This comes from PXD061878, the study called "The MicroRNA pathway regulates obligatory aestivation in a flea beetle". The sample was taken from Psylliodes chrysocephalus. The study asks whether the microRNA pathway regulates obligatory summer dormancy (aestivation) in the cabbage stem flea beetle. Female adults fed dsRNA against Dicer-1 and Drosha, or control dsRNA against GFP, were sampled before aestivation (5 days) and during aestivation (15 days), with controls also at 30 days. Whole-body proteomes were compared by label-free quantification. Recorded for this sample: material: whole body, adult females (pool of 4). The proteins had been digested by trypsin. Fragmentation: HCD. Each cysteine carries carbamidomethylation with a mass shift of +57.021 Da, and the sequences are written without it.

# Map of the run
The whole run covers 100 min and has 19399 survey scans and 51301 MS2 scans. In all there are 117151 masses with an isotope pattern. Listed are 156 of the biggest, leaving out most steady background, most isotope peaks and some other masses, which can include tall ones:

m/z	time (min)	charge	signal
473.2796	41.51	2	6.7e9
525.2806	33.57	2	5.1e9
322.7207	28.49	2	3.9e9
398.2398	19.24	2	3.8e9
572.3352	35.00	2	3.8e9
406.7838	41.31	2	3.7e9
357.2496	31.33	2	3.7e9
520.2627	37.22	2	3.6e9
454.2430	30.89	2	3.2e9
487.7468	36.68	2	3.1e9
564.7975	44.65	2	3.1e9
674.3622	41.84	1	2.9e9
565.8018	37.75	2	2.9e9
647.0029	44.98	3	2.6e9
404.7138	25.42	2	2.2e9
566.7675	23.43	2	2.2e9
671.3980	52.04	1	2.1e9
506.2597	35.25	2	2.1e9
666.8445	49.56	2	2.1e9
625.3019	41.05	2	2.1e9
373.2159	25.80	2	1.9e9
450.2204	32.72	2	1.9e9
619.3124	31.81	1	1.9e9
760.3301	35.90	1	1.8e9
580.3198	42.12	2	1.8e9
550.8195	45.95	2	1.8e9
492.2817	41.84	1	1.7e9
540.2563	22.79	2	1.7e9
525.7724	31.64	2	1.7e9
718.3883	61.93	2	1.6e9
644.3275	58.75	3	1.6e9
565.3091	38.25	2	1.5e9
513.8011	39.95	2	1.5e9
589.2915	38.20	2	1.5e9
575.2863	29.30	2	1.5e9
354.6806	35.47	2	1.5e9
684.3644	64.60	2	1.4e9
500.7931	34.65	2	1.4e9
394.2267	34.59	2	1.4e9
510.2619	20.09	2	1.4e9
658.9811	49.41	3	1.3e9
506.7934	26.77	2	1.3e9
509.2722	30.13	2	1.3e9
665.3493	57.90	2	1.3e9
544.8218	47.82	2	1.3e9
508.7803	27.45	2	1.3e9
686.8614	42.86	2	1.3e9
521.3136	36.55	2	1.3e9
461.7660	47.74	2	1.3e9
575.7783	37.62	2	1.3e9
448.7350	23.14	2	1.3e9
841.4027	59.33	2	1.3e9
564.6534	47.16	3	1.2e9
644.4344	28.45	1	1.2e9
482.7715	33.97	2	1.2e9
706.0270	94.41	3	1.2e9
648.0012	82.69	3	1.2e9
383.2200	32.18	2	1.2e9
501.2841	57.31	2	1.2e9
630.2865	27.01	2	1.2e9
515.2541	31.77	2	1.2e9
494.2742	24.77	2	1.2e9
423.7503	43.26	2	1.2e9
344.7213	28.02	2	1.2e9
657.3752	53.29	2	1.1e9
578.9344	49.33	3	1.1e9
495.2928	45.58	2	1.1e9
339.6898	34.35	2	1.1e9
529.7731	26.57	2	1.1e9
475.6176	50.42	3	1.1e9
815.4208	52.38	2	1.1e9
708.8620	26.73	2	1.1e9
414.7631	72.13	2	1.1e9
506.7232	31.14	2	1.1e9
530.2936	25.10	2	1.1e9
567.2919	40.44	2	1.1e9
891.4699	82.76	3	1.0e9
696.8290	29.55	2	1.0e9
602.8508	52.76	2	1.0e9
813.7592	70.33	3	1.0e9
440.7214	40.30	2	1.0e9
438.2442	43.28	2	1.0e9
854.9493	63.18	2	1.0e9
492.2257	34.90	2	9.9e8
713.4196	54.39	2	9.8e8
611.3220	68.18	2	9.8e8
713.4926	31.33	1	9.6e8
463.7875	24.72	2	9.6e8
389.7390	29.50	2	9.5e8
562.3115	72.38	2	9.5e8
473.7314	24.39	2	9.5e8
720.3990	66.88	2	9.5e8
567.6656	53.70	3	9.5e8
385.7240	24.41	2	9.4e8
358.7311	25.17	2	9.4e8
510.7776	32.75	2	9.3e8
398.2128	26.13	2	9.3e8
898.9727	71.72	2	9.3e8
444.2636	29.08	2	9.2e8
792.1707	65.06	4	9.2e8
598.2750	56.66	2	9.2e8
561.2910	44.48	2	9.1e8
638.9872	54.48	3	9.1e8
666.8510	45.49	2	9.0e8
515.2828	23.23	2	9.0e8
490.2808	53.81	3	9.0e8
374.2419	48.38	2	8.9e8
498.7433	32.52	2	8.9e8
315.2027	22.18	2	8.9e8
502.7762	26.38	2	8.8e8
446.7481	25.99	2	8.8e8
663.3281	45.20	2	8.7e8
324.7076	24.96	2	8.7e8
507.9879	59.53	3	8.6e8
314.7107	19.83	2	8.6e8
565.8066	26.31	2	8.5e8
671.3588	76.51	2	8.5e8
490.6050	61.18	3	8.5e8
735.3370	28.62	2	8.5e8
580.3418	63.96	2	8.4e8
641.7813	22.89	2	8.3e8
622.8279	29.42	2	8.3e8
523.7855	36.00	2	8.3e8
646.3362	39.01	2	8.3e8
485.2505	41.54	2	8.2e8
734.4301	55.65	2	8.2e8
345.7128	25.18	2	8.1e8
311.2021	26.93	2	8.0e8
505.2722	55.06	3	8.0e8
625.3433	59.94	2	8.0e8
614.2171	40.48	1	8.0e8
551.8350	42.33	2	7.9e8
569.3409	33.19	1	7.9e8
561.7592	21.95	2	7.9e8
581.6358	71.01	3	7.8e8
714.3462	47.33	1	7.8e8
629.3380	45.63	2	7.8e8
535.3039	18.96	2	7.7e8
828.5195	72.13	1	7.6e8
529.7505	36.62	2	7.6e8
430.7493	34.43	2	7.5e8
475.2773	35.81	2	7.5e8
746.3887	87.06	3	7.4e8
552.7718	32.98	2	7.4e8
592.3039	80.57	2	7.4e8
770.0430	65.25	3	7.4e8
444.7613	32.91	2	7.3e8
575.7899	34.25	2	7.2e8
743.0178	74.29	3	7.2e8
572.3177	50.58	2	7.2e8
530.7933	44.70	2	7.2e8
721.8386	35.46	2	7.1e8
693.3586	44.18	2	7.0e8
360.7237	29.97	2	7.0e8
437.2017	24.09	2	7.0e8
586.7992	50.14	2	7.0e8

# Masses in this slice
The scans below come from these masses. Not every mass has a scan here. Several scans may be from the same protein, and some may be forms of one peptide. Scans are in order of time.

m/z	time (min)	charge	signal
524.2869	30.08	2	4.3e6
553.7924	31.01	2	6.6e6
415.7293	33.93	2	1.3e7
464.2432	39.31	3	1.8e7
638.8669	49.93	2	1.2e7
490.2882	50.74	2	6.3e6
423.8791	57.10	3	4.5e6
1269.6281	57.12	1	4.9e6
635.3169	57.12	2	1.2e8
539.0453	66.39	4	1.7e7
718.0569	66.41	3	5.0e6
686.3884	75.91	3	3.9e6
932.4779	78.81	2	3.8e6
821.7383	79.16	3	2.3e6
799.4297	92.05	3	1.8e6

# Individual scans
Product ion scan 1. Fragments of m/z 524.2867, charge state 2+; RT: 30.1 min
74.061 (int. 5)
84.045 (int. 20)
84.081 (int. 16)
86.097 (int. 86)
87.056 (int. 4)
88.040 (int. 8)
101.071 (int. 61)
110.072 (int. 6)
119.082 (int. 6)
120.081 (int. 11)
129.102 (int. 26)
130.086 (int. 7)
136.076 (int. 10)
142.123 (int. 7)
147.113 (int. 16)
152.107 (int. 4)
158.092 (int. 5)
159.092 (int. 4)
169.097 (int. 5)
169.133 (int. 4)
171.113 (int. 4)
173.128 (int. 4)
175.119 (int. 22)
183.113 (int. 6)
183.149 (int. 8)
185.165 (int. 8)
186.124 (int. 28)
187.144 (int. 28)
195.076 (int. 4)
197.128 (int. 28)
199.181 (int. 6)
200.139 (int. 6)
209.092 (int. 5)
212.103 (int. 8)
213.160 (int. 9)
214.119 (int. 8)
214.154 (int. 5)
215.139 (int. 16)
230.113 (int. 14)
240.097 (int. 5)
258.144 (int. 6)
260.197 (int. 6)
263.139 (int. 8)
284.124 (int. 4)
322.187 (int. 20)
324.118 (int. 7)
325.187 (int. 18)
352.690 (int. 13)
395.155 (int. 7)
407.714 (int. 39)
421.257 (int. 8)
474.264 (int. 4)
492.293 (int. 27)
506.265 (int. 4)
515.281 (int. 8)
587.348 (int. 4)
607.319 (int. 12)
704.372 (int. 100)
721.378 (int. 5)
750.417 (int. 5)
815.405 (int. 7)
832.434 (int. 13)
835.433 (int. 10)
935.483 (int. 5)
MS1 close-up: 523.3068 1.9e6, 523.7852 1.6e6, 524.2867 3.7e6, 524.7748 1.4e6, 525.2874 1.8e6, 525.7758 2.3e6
Peptide call: LTQPDAVFR as its M+1 isotope
Confidence: 99%
Marked peaks: imm. T 74.061; imm. Q-17 84.045; imm. L/I 86.097; imm. D 88.040; imm. Q 101.071; imm. F 120.081; y1-17 158.092; AV internal 171.113; y1 175.119; a2 187.144; b2-18 197.128; TQ-18 internal 212.103; b2 215.139; TQ internal 230.113; PDA internal 284.124; y2 322.187; b3-18 325.187; y6^2+ 352.690; y7-18^2+ 407.714; y3 421.257; y4 492.293; y5 607.319; y6 704.372; y7-17 815.405; y7 832.434

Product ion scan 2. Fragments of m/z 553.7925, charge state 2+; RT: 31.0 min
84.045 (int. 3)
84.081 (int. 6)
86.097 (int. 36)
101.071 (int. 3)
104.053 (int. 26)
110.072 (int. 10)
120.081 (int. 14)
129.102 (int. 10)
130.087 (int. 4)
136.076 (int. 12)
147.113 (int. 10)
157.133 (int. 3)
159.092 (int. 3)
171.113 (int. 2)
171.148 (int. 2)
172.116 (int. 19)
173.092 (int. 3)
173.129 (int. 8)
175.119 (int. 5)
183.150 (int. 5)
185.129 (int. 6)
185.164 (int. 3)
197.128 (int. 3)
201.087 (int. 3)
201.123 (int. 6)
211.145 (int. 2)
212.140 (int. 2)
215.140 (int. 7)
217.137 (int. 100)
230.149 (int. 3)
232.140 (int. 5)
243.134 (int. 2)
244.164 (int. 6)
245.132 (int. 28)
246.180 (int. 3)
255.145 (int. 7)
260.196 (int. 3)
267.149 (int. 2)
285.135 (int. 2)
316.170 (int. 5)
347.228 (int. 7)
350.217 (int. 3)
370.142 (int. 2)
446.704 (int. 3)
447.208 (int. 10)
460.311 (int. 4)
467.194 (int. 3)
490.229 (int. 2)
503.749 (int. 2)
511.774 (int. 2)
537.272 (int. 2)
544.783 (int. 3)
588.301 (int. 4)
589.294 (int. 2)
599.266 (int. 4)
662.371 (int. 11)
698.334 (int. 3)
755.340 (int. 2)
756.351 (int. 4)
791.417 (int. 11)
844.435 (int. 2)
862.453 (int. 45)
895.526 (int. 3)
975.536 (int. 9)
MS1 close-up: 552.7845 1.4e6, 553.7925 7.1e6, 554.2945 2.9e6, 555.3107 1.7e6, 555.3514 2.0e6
Peptide call: MLAESDLTVK
Confidence: 99%
Marked peaks: imm. E-18 84.045; imm. K-17 84.081; imm. L/I 86.097; imm. M 104.053; y1-18 129.102; y1-17 130.087; y1 147.113; LA-28 internal 157.133; AE-28 internal 173.092; TV-28 internal 173.129; LA internal 185.129; LT-18 internal 197.128; AE internal 201.087; TV internal 201.123; LT internal 215.140; a2 217.137; b2 245.132; y2 246.180; b3 316.170; y3 347.228; y4 460.311; p-18^2+ 544.783; y6 662.371; y7 791.417; y8-18 844.435; y8 862.453; y9 975.536

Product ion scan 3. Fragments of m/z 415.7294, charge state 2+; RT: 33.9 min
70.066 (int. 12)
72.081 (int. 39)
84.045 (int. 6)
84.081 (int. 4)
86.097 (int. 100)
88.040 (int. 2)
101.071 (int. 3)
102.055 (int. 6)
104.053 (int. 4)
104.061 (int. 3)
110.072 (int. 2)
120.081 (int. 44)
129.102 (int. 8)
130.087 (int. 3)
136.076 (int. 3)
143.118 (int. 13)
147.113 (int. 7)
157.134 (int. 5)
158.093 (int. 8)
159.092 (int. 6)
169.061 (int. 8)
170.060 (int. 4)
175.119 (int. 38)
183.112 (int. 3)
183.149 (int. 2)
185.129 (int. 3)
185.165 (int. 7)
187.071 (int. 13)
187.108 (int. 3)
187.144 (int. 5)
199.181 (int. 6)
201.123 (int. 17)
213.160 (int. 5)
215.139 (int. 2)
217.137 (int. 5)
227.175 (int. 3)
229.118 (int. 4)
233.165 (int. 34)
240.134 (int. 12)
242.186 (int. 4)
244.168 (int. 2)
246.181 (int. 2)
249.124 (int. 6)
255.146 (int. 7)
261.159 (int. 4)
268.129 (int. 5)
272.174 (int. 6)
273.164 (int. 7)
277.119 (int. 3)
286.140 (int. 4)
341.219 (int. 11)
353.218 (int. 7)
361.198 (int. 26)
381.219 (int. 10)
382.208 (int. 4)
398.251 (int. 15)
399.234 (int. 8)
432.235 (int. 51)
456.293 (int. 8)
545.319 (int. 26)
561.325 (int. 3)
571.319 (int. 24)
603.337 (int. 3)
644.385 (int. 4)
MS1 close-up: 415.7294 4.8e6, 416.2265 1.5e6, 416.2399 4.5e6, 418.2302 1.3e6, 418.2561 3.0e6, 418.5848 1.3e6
Peptide call: EGVLAWR
Confidence: 98%
Marked peaks: imm. V 72.081; imm. E-18 84.045; imm. L/I 86.097; a1 102.055; LA-28 internal 157.134; y1-17 158.093; imm. W 159.092; b2-18 169.061; y1 175.119; LA internal 185.129; VL-28 internal 185.165; b2 187.071; VL internal 213.160; b3-18 268.129; y4^2+ 273.164; b3 286.140; GVLA internal 341.219; y2 361.198; y3 432.235; y4 545.319; y5 644.385

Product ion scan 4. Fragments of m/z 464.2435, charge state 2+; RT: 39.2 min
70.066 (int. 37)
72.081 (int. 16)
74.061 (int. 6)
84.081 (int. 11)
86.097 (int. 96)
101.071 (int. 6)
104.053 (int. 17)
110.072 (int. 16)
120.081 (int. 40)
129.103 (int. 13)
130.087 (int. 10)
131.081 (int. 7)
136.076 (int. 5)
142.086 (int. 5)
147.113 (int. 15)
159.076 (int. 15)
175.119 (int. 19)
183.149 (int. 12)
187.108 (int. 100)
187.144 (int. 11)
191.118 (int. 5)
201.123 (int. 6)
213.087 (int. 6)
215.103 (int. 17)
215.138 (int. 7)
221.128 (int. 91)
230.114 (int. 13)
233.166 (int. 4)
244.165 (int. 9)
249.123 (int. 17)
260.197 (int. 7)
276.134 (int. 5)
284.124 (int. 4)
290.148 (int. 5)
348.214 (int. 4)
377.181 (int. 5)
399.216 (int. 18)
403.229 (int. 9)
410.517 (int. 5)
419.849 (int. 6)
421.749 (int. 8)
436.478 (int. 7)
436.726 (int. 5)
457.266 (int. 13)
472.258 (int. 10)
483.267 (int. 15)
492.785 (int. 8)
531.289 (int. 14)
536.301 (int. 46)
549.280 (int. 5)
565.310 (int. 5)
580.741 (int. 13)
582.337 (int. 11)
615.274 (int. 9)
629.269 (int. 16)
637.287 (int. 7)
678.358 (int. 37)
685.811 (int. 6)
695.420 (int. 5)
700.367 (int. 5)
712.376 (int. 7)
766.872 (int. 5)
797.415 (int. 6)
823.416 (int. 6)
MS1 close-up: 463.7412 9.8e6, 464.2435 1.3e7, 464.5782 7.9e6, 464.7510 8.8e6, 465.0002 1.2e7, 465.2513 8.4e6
Peptide call: TFFQLDR as its M+1 isotope
Confidence: 85%
Marked peaks: a1 74.061; imm. L/I 86.097; imm. Q 101.071; imm. F 120.081; y1 175.119; a2 221.128; b2 249.123; y2 290.148; y3 403.229; y4 531.289; y5 678.358

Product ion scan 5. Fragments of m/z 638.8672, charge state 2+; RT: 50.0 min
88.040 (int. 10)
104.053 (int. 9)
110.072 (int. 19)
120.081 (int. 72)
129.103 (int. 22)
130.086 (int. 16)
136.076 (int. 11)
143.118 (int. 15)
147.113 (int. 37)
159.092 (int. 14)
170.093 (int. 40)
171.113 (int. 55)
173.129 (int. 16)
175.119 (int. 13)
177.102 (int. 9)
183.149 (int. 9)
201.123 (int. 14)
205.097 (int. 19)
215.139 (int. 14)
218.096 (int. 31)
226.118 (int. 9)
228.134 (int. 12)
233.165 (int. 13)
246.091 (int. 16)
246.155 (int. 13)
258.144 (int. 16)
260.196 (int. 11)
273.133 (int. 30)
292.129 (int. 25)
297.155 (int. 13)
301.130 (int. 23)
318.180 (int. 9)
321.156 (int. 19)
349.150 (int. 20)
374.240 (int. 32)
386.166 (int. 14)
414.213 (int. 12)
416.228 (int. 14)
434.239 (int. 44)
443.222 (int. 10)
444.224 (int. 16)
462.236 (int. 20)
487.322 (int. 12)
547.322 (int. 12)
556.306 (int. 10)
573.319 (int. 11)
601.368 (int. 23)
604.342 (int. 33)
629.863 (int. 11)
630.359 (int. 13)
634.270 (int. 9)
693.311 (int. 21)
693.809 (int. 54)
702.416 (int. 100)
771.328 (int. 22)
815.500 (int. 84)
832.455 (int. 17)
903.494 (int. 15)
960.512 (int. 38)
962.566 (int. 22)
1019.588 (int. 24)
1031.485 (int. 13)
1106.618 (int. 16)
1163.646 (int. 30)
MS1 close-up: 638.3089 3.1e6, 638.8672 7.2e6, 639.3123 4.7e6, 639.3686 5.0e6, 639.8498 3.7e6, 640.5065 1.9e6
Peptide call: LGSGFITNINIK
Confidence: 99%
Marked peaks: imm. F 120.081; y1-18 129.103; y1-17 130.086; a2 143.118; y1 147.113; b2 171.113; IT internal 215.139; NI internal 228.134; b3 258.144; y2 260.196; SGF internal 292.129; b4-18 297.155; GSGF internal 349.150; y3 374.240; TNIN internal 443.222; b5-18 444.224; b5 462.236; y4 487.322; y11-18^2+ 573.319; y5 601.368; p-18^2+ 629.863; p-17^2+ 630.359; y6 702.416; y7 815.500; b9 903.494; y8 962.566; y9 1019.588; y10 1106.618; y11 1163.646
Looks chimeric with: FGLGAEVGISTAR, 2+, precursor 639.35. Ions: y1 175.119; b2 205.097; y2 246.155; b3 318.180; y4 434.239; y5 547.322; y6 604.342; y8 832.455; y10 960.512

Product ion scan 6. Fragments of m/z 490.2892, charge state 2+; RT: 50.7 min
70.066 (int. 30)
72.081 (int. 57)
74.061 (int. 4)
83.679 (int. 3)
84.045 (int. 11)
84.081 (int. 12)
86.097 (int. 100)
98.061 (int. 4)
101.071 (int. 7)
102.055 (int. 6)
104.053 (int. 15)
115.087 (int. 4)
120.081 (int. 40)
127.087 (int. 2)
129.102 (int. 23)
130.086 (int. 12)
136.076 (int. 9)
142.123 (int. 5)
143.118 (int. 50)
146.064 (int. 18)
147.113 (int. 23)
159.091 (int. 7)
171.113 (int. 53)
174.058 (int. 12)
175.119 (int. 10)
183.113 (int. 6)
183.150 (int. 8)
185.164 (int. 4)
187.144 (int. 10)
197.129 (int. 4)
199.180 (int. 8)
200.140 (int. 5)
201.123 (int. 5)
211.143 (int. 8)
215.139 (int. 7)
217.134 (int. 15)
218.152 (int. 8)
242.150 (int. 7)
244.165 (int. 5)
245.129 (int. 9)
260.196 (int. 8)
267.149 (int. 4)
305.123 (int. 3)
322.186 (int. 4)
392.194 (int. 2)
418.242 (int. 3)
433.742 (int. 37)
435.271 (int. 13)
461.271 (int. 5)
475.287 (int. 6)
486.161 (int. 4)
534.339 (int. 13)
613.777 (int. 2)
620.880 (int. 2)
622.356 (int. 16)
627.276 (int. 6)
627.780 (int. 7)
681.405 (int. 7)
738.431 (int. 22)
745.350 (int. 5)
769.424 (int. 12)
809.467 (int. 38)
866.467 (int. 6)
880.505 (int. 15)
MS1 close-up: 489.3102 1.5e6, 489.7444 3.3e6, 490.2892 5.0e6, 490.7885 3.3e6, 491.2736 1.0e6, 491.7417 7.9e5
Peptide call: VAAGFVIFR
Confidence: 99%
Marked peaks: imm. V 72.081; imm. L/I 86.097; imm. F 120.081; a2 143.118; b2 171.113; y1 175.119; b3 242.150; y2 322.186; y3-17 418.242; y3 435.271; y4 534.339; y5 681.405; y6 738.431; y7 809.467; y8 880.505

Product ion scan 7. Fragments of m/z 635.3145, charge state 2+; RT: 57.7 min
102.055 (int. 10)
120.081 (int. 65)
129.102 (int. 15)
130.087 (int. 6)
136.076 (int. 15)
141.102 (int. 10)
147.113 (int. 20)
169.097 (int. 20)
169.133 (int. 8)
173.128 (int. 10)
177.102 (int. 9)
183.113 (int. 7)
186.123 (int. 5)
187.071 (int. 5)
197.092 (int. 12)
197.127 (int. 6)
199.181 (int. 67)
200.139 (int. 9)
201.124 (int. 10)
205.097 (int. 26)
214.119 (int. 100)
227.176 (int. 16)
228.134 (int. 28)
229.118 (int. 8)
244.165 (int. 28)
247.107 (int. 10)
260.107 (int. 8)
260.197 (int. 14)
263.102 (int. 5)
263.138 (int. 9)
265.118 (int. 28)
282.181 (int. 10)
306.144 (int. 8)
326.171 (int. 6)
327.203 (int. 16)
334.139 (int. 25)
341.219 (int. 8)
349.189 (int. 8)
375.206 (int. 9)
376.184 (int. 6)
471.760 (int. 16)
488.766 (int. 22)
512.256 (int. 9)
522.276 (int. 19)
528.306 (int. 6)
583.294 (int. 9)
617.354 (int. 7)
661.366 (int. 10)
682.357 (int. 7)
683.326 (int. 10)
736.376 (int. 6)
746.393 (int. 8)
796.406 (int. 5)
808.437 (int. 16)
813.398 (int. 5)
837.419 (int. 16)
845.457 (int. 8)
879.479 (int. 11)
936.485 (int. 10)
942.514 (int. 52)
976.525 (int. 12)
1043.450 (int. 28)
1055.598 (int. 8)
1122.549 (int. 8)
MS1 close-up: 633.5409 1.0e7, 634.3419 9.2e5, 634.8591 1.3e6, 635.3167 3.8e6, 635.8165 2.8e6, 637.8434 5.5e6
Peptide call: FGEVTDVFMPK
Confidence: 90%
Marked peaks: imm. E 102.055; imm. F 120.081; y1-18 129.102; y1-17 130.087; y1 147.113; a2 177.102; b2 205.097; y2 244.165; a3 306.144; b3 334.139; y3 375.206; y4 522.276; y6 736.376; y7 837.419; y8 936.485; y10 1122.549

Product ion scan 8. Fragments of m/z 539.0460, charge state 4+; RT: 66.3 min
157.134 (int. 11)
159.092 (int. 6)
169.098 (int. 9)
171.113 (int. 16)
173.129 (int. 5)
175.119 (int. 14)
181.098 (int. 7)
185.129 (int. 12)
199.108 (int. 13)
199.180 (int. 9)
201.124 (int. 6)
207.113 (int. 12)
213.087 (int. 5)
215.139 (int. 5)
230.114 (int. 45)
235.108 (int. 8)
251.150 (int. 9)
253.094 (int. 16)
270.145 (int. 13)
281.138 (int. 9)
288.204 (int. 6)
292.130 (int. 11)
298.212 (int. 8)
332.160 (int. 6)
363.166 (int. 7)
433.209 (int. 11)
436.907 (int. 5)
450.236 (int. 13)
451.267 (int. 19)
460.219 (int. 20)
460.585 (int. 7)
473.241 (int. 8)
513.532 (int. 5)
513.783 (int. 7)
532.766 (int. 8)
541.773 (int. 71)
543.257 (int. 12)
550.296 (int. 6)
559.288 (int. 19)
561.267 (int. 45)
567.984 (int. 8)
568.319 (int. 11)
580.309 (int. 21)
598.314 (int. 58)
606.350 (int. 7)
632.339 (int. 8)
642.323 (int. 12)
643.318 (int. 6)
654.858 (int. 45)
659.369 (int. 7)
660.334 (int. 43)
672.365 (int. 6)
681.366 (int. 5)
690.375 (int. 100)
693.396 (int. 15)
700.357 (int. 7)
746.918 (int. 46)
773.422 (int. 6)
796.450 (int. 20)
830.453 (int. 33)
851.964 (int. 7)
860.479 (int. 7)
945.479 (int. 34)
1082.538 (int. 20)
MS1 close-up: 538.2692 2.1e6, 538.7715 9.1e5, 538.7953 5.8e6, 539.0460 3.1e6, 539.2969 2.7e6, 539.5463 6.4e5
Peptide call: TPAYQVLALLHDHLEYIR as its M+1 isotope
Confidence: 99%
Marked peaks: LA-28 internal 157.134; PA internal 169.098; a2 171.113; y1 175.119; b2-18 181.098; LA internal 185.129; b2 199.108; AY-28 internal 207.113; AY internal 235.108; LH internal 251.150; HD internal 253.094; b3 270.145; y2 288.204; YQ internal 292.130; LAL internal 298.212; PAY internal 332.160; AYQ internal 363.166; b4 433.209; y10^3+ 436.907; y3 451.267; PAYQ internal 460.219; y11^3+ 460.585; y7^2+ 473.241; y17^4+ 513.532; y17^4+ isotope 513.783; y8-18^2+ 532.766; y8^2+ 541.773; b5-18 543.257; PAYQV internal 559.288; b5 561.267; y4 580.309; y9^2+ 598.314; a6 632.339; b6-18 642.323; y10^2+ 654.858; b6 660.334; y11-18^2+ 681.366; y11^2+ 690.375; y5 693.396; y12^2+ 746.918; b7 773.422; y13^2+ 796.450; y6 830.453; y14-17^2+ 851.964; y14^2+ 860.479; y7 945.479; y8 1082.538

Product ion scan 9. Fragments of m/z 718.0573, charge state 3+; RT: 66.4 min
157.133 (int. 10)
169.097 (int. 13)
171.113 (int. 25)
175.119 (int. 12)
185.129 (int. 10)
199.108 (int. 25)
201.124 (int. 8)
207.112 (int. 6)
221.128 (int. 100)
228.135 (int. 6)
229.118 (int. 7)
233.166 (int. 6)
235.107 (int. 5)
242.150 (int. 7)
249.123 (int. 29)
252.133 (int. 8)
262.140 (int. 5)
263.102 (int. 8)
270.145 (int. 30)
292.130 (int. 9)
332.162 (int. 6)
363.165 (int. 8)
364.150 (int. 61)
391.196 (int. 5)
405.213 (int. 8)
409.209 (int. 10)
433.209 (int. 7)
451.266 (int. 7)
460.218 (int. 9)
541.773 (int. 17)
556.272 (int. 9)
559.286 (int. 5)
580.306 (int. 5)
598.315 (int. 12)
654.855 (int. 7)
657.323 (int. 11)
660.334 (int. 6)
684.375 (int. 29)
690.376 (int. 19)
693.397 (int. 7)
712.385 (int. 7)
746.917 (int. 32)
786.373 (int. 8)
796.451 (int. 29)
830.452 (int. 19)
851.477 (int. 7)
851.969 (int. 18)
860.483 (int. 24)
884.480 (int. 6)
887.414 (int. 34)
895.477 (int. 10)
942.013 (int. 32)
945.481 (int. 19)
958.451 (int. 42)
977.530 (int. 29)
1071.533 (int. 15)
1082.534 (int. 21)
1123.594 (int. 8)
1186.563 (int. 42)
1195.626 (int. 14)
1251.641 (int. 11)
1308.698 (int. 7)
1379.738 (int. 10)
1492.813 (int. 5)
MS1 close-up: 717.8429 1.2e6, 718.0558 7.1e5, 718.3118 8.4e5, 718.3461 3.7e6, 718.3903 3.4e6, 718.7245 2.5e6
Peptide call: TPAYQVLALLHDHLEYIR
Confidence: 99%
Marked peaks: LA-28 internal 157.133; PA internal 169.097; a2 171.113; y1 175.119; LA internal 185.129; b2 199.108; AY-28 internal 207.112; QV internal 228.135; AY internal 235.107; a3 242.150; b3-18 252.133; b3 270.145; YQ internal 292.130; PAY internal 332.162; AYQ internal 363.165; YQV internal 391.196; a4 405.213; b4 433.209; y3 451.266; PAYQ internal 460.218; y8^2+ 541.773; PAYQV internal 559.286; y4 580.306; y9^2+ 598.315; y10^2+ 654.855; b6 660.334; y17^3+ 684.375; y11^2+ 690.376; y5 693.397; p-17^3+ 712.385; y12^2+ 746.917; y13^2+ 796.451; y6 830.452; y14-18^2+ 851.477; y14-17^2+ 851.969; y14^2+ 860.483; y15^2+ 942.013; y7 945.481; y16^2+ 977.530; y8 1082.534; y9 1195.626; y10 1308.698; y11 1379.738; y12 1492.813

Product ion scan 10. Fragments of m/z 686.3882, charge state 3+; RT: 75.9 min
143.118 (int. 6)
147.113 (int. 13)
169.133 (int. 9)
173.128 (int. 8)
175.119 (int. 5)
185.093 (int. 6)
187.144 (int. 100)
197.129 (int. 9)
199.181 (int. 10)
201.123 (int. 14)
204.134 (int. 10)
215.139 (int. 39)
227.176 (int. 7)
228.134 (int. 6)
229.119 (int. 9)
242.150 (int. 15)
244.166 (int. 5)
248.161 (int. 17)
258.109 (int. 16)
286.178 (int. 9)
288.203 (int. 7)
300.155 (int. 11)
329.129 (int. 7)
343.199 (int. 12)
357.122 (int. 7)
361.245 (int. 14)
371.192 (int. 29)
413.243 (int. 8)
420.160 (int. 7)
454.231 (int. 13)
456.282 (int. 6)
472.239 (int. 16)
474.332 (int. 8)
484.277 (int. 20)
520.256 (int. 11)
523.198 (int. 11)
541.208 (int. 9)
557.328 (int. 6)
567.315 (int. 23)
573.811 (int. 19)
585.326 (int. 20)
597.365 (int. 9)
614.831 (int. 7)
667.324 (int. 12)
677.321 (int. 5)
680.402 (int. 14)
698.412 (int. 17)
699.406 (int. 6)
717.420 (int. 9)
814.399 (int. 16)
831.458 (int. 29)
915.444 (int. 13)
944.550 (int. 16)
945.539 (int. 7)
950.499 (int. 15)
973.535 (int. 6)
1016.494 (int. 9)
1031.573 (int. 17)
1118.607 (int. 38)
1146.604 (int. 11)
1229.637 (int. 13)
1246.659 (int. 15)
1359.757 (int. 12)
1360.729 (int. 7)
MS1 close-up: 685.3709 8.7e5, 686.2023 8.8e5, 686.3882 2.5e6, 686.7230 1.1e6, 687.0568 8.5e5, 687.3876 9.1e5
Peptide call: TIAADIILQSSLNNELLTK
Confidence: 99%
Marked peaks: y1 147.113; SL-28 internal 173.128; a2 187.144; b2-18 197.129; II-28 internal 199.181; SL internal 201.123; b2 215.139; II internal 227.176; LN internal 228.134; DI internal 229.119; LQ internal 242.150; y2 248.161; AAD internal 258.109; b3 286.178; ADI internal 300.155; y3 361.245; IAAD internal 371.192; ADII internal 413.243; b5-18 454.231; b5 472.239; y4 474.332; a6 557.328; b6-18 567.315; b6 585.326; y11-18^2+ 614.831; b7-18 680.402; b7 698.412; y6-18 699.406; y6 717.420; y7 831.458; y8 944.550; y9 1031.573; y10 1118.607; y11-17 1229.637; y11 1246.659; y12 1359.757

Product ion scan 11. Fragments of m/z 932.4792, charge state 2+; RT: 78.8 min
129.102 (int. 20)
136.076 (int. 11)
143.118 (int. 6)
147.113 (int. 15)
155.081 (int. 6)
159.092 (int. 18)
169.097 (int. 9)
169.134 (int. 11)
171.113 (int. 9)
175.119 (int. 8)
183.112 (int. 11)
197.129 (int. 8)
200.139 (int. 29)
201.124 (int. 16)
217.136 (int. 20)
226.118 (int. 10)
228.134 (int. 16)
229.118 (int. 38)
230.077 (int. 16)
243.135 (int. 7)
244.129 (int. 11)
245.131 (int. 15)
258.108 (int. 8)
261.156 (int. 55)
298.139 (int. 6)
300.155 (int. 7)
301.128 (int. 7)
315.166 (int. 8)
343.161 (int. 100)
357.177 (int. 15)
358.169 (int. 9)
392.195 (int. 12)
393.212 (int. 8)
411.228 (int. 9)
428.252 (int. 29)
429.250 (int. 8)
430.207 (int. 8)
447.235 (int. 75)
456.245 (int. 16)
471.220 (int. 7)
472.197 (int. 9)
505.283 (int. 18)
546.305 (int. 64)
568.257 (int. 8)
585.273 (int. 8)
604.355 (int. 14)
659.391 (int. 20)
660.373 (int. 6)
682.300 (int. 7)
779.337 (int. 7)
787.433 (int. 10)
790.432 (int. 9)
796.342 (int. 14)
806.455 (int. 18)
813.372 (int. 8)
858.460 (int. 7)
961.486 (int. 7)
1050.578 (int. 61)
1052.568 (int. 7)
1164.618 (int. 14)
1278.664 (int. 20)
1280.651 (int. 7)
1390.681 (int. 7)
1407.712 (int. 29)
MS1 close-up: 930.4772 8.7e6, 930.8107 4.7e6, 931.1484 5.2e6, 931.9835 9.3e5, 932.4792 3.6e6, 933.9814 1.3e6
Peptide call: LDNIENNPFFIVWNK as its M+1 isotope
Confidence: 99%
Marked peaks: y1-18 129.102; y1 147.113; imm. W 159.092; NI-28 internal 200.139; a2 201.124; NI internal 228.134; b2 229.118; DN internal 230.077; IE internal 243.135; y2-17 244.129; PF internal 245.131; y2 261.156; WN internal 301.128; a3 315.166; b3 343.161; NIE internal 357.177; PFF internal 392.195; a4 428.252; y3-17 430.207; y3 447.235; b4 456.245; NIEN internal 471.220; PFFI internal 505.283; y4 546.305; b5-17 568.257; y5 659.391; b6-17 682.300; PFFIVW internal 790.432; b7-17 796.342; y6 806.455; b7 813.372; y8 1050.578; y9 1164.618; y10 1278.664; y11-17 1390.681; y11 1407.712

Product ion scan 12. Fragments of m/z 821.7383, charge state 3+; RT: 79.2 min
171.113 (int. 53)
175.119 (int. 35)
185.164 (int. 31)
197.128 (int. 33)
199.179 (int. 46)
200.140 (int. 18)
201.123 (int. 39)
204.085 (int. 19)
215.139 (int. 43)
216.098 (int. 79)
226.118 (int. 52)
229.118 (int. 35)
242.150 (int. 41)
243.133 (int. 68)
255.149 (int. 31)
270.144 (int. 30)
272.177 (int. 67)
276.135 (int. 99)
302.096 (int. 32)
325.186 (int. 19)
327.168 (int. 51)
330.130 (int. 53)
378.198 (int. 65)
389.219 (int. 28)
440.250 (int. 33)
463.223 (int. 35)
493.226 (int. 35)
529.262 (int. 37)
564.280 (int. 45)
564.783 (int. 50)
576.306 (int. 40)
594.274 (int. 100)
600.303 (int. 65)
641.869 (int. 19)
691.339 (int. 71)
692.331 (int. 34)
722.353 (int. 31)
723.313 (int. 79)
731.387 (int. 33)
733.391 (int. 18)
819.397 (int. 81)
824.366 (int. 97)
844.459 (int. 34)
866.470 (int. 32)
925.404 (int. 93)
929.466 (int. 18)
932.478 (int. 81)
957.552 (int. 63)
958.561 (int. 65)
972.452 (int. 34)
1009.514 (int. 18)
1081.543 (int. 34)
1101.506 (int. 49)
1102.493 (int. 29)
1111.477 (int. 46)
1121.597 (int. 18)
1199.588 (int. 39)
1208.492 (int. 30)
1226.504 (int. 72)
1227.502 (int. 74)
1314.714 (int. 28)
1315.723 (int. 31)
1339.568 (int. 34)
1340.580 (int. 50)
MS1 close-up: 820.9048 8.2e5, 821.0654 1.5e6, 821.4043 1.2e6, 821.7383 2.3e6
Peptide call: GISSLFQFQLLDGETTETDSSGK as its M+3 isotope
Confidence: 99%
Marked peaks: b2 171.113; DGE internal 302.096; b4-18 327.168; y4 378.198; LFQ internal 389.219; b5-18 440.250; y5 493.226; y6 594.274; y7 723.313; b7 733.391; y8 824.366; y9 925.404; y11 1111.477; b10 1121.597; y12-18 1208.492; y12 1226.504; y12 isotope 1227.502

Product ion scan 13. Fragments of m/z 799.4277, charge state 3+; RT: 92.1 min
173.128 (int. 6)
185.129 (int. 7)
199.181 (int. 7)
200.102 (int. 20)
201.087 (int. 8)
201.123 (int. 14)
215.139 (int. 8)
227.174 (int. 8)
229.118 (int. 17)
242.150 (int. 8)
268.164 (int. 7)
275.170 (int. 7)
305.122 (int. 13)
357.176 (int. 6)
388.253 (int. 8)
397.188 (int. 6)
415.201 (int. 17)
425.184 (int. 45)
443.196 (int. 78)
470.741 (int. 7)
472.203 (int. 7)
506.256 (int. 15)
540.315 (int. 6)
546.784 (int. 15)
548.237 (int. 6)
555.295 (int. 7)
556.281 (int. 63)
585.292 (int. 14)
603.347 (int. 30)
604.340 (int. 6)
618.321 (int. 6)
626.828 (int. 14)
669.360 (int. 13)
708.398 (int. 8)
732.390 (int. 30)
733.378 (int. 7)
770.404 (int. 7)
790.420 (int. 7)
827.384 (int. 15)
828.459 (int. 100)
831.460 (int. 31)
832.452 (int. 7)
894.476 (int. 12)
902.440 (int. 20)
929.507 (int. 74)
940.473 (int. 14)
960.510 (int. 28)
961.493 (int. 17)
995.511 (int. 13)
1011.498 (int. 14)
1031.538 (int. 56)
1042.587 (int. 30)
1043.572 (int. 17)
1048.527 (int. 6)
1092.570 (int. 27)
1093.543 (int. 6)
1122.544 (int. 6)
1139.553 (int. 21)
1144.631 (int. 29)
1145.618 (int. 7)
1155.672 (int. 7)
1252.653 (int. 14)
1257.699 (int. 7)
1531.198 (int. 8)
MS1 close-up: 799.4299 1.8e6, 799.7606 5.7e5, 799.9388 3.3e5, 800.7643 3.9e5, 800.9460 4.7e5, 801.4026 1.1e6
Peptide call: VEQDINQLAQLLAEVESQLQK
Confidence: 99%
Marked peaks: a2 201.123; b2 229.118; y2 275.170; b3 357.176; y3 388.253; b4 472.203; b5 585.292; y5 603.347; y6 732.390; b7 827.384; y7 831.460; b8 940.473; y8 960.510; b9 1011.498; y9 1031.538; b10-17 1122.544; b10 1139.553; y10 1144.631; b11 1252.653; y11 1257.699

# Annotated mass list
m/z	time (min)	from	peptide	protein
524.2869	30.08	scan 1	LTQPDAVFR as its M+1 isotope	Vitellogenin domain-containing protein (A0A9P0D1N7)
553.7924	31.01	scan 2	MLAESDLTVK	Vitellogenin domain-containing protein (A0A9P0D1N7)
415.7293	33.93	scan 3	EGVLAWR	Vitellogenin domain-containing protein (A0A9P0D1N7)
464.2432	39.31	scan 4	TFFQLDR as its M+1 isotope	Vitellogenin domain-containing protein (A0A9P0D1N7)
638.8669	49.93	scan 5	LGSGFITNINIK	Vitellogenin domain-containing protein (A0A9P0D1N7)
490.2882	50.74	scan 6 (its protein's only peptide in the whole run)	VAAGFVIFR	Bis(5'-nucleosyl)-tetraphosphatase [asymmetrical] (A0A9P0D9D2) (rests on one peptide)
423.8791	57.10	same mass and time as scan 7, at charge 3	FGEVTDVFMPK	-
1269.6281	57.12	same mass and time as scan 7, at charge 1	FGEVTDVFMPK	-
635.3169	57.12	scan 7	FGEVTDVFMPK	-
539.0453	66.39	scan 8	TPAYQVLALLHDHLEYIR as its M+1 isotope	Vitellogenin domain-containing protein (A0A9P0D1N7)
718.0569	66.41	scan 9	TPAYQVLALLHDHLEYIR	Vitellogenin domain-containing protein (A0A9P0D1N7)
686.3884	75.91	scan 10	TIAADIILQSSLNNELLTK	Vitellogenin domain-containing protein (A0A9P0D1N7)
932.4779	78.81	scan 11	LDNIENNPFFIVWNK as its M+1 isotope	Vitellogenin domain-containing protein (A0A9P0D1N7)
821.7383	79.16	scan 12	GISSLFQFQLLDGETTETDSSGK as its M+3 isotope	Vitellogenin domain-containing protein (A0A9P0D1N7)
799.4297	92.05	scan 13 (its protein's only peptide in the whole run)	VEQDINQLAQLLAEVESQLQK	Nucleoporin p58/p45 (A0A9P0D8Z7) (rests on one peptide)

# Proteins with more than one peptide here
- Scans 1, 2, 3, 4, 5, 8, 9, 10, 11 and 12: 9 peptides of Vitellogenin domain-containing protein (PSYICH_LOCUS9674, A0A9P0D1N7). These scans cover residues 118-132, 154-176, 509-515, 536-542, 550-568, 592-601, 739-768 and 843-851 of its 897 residues.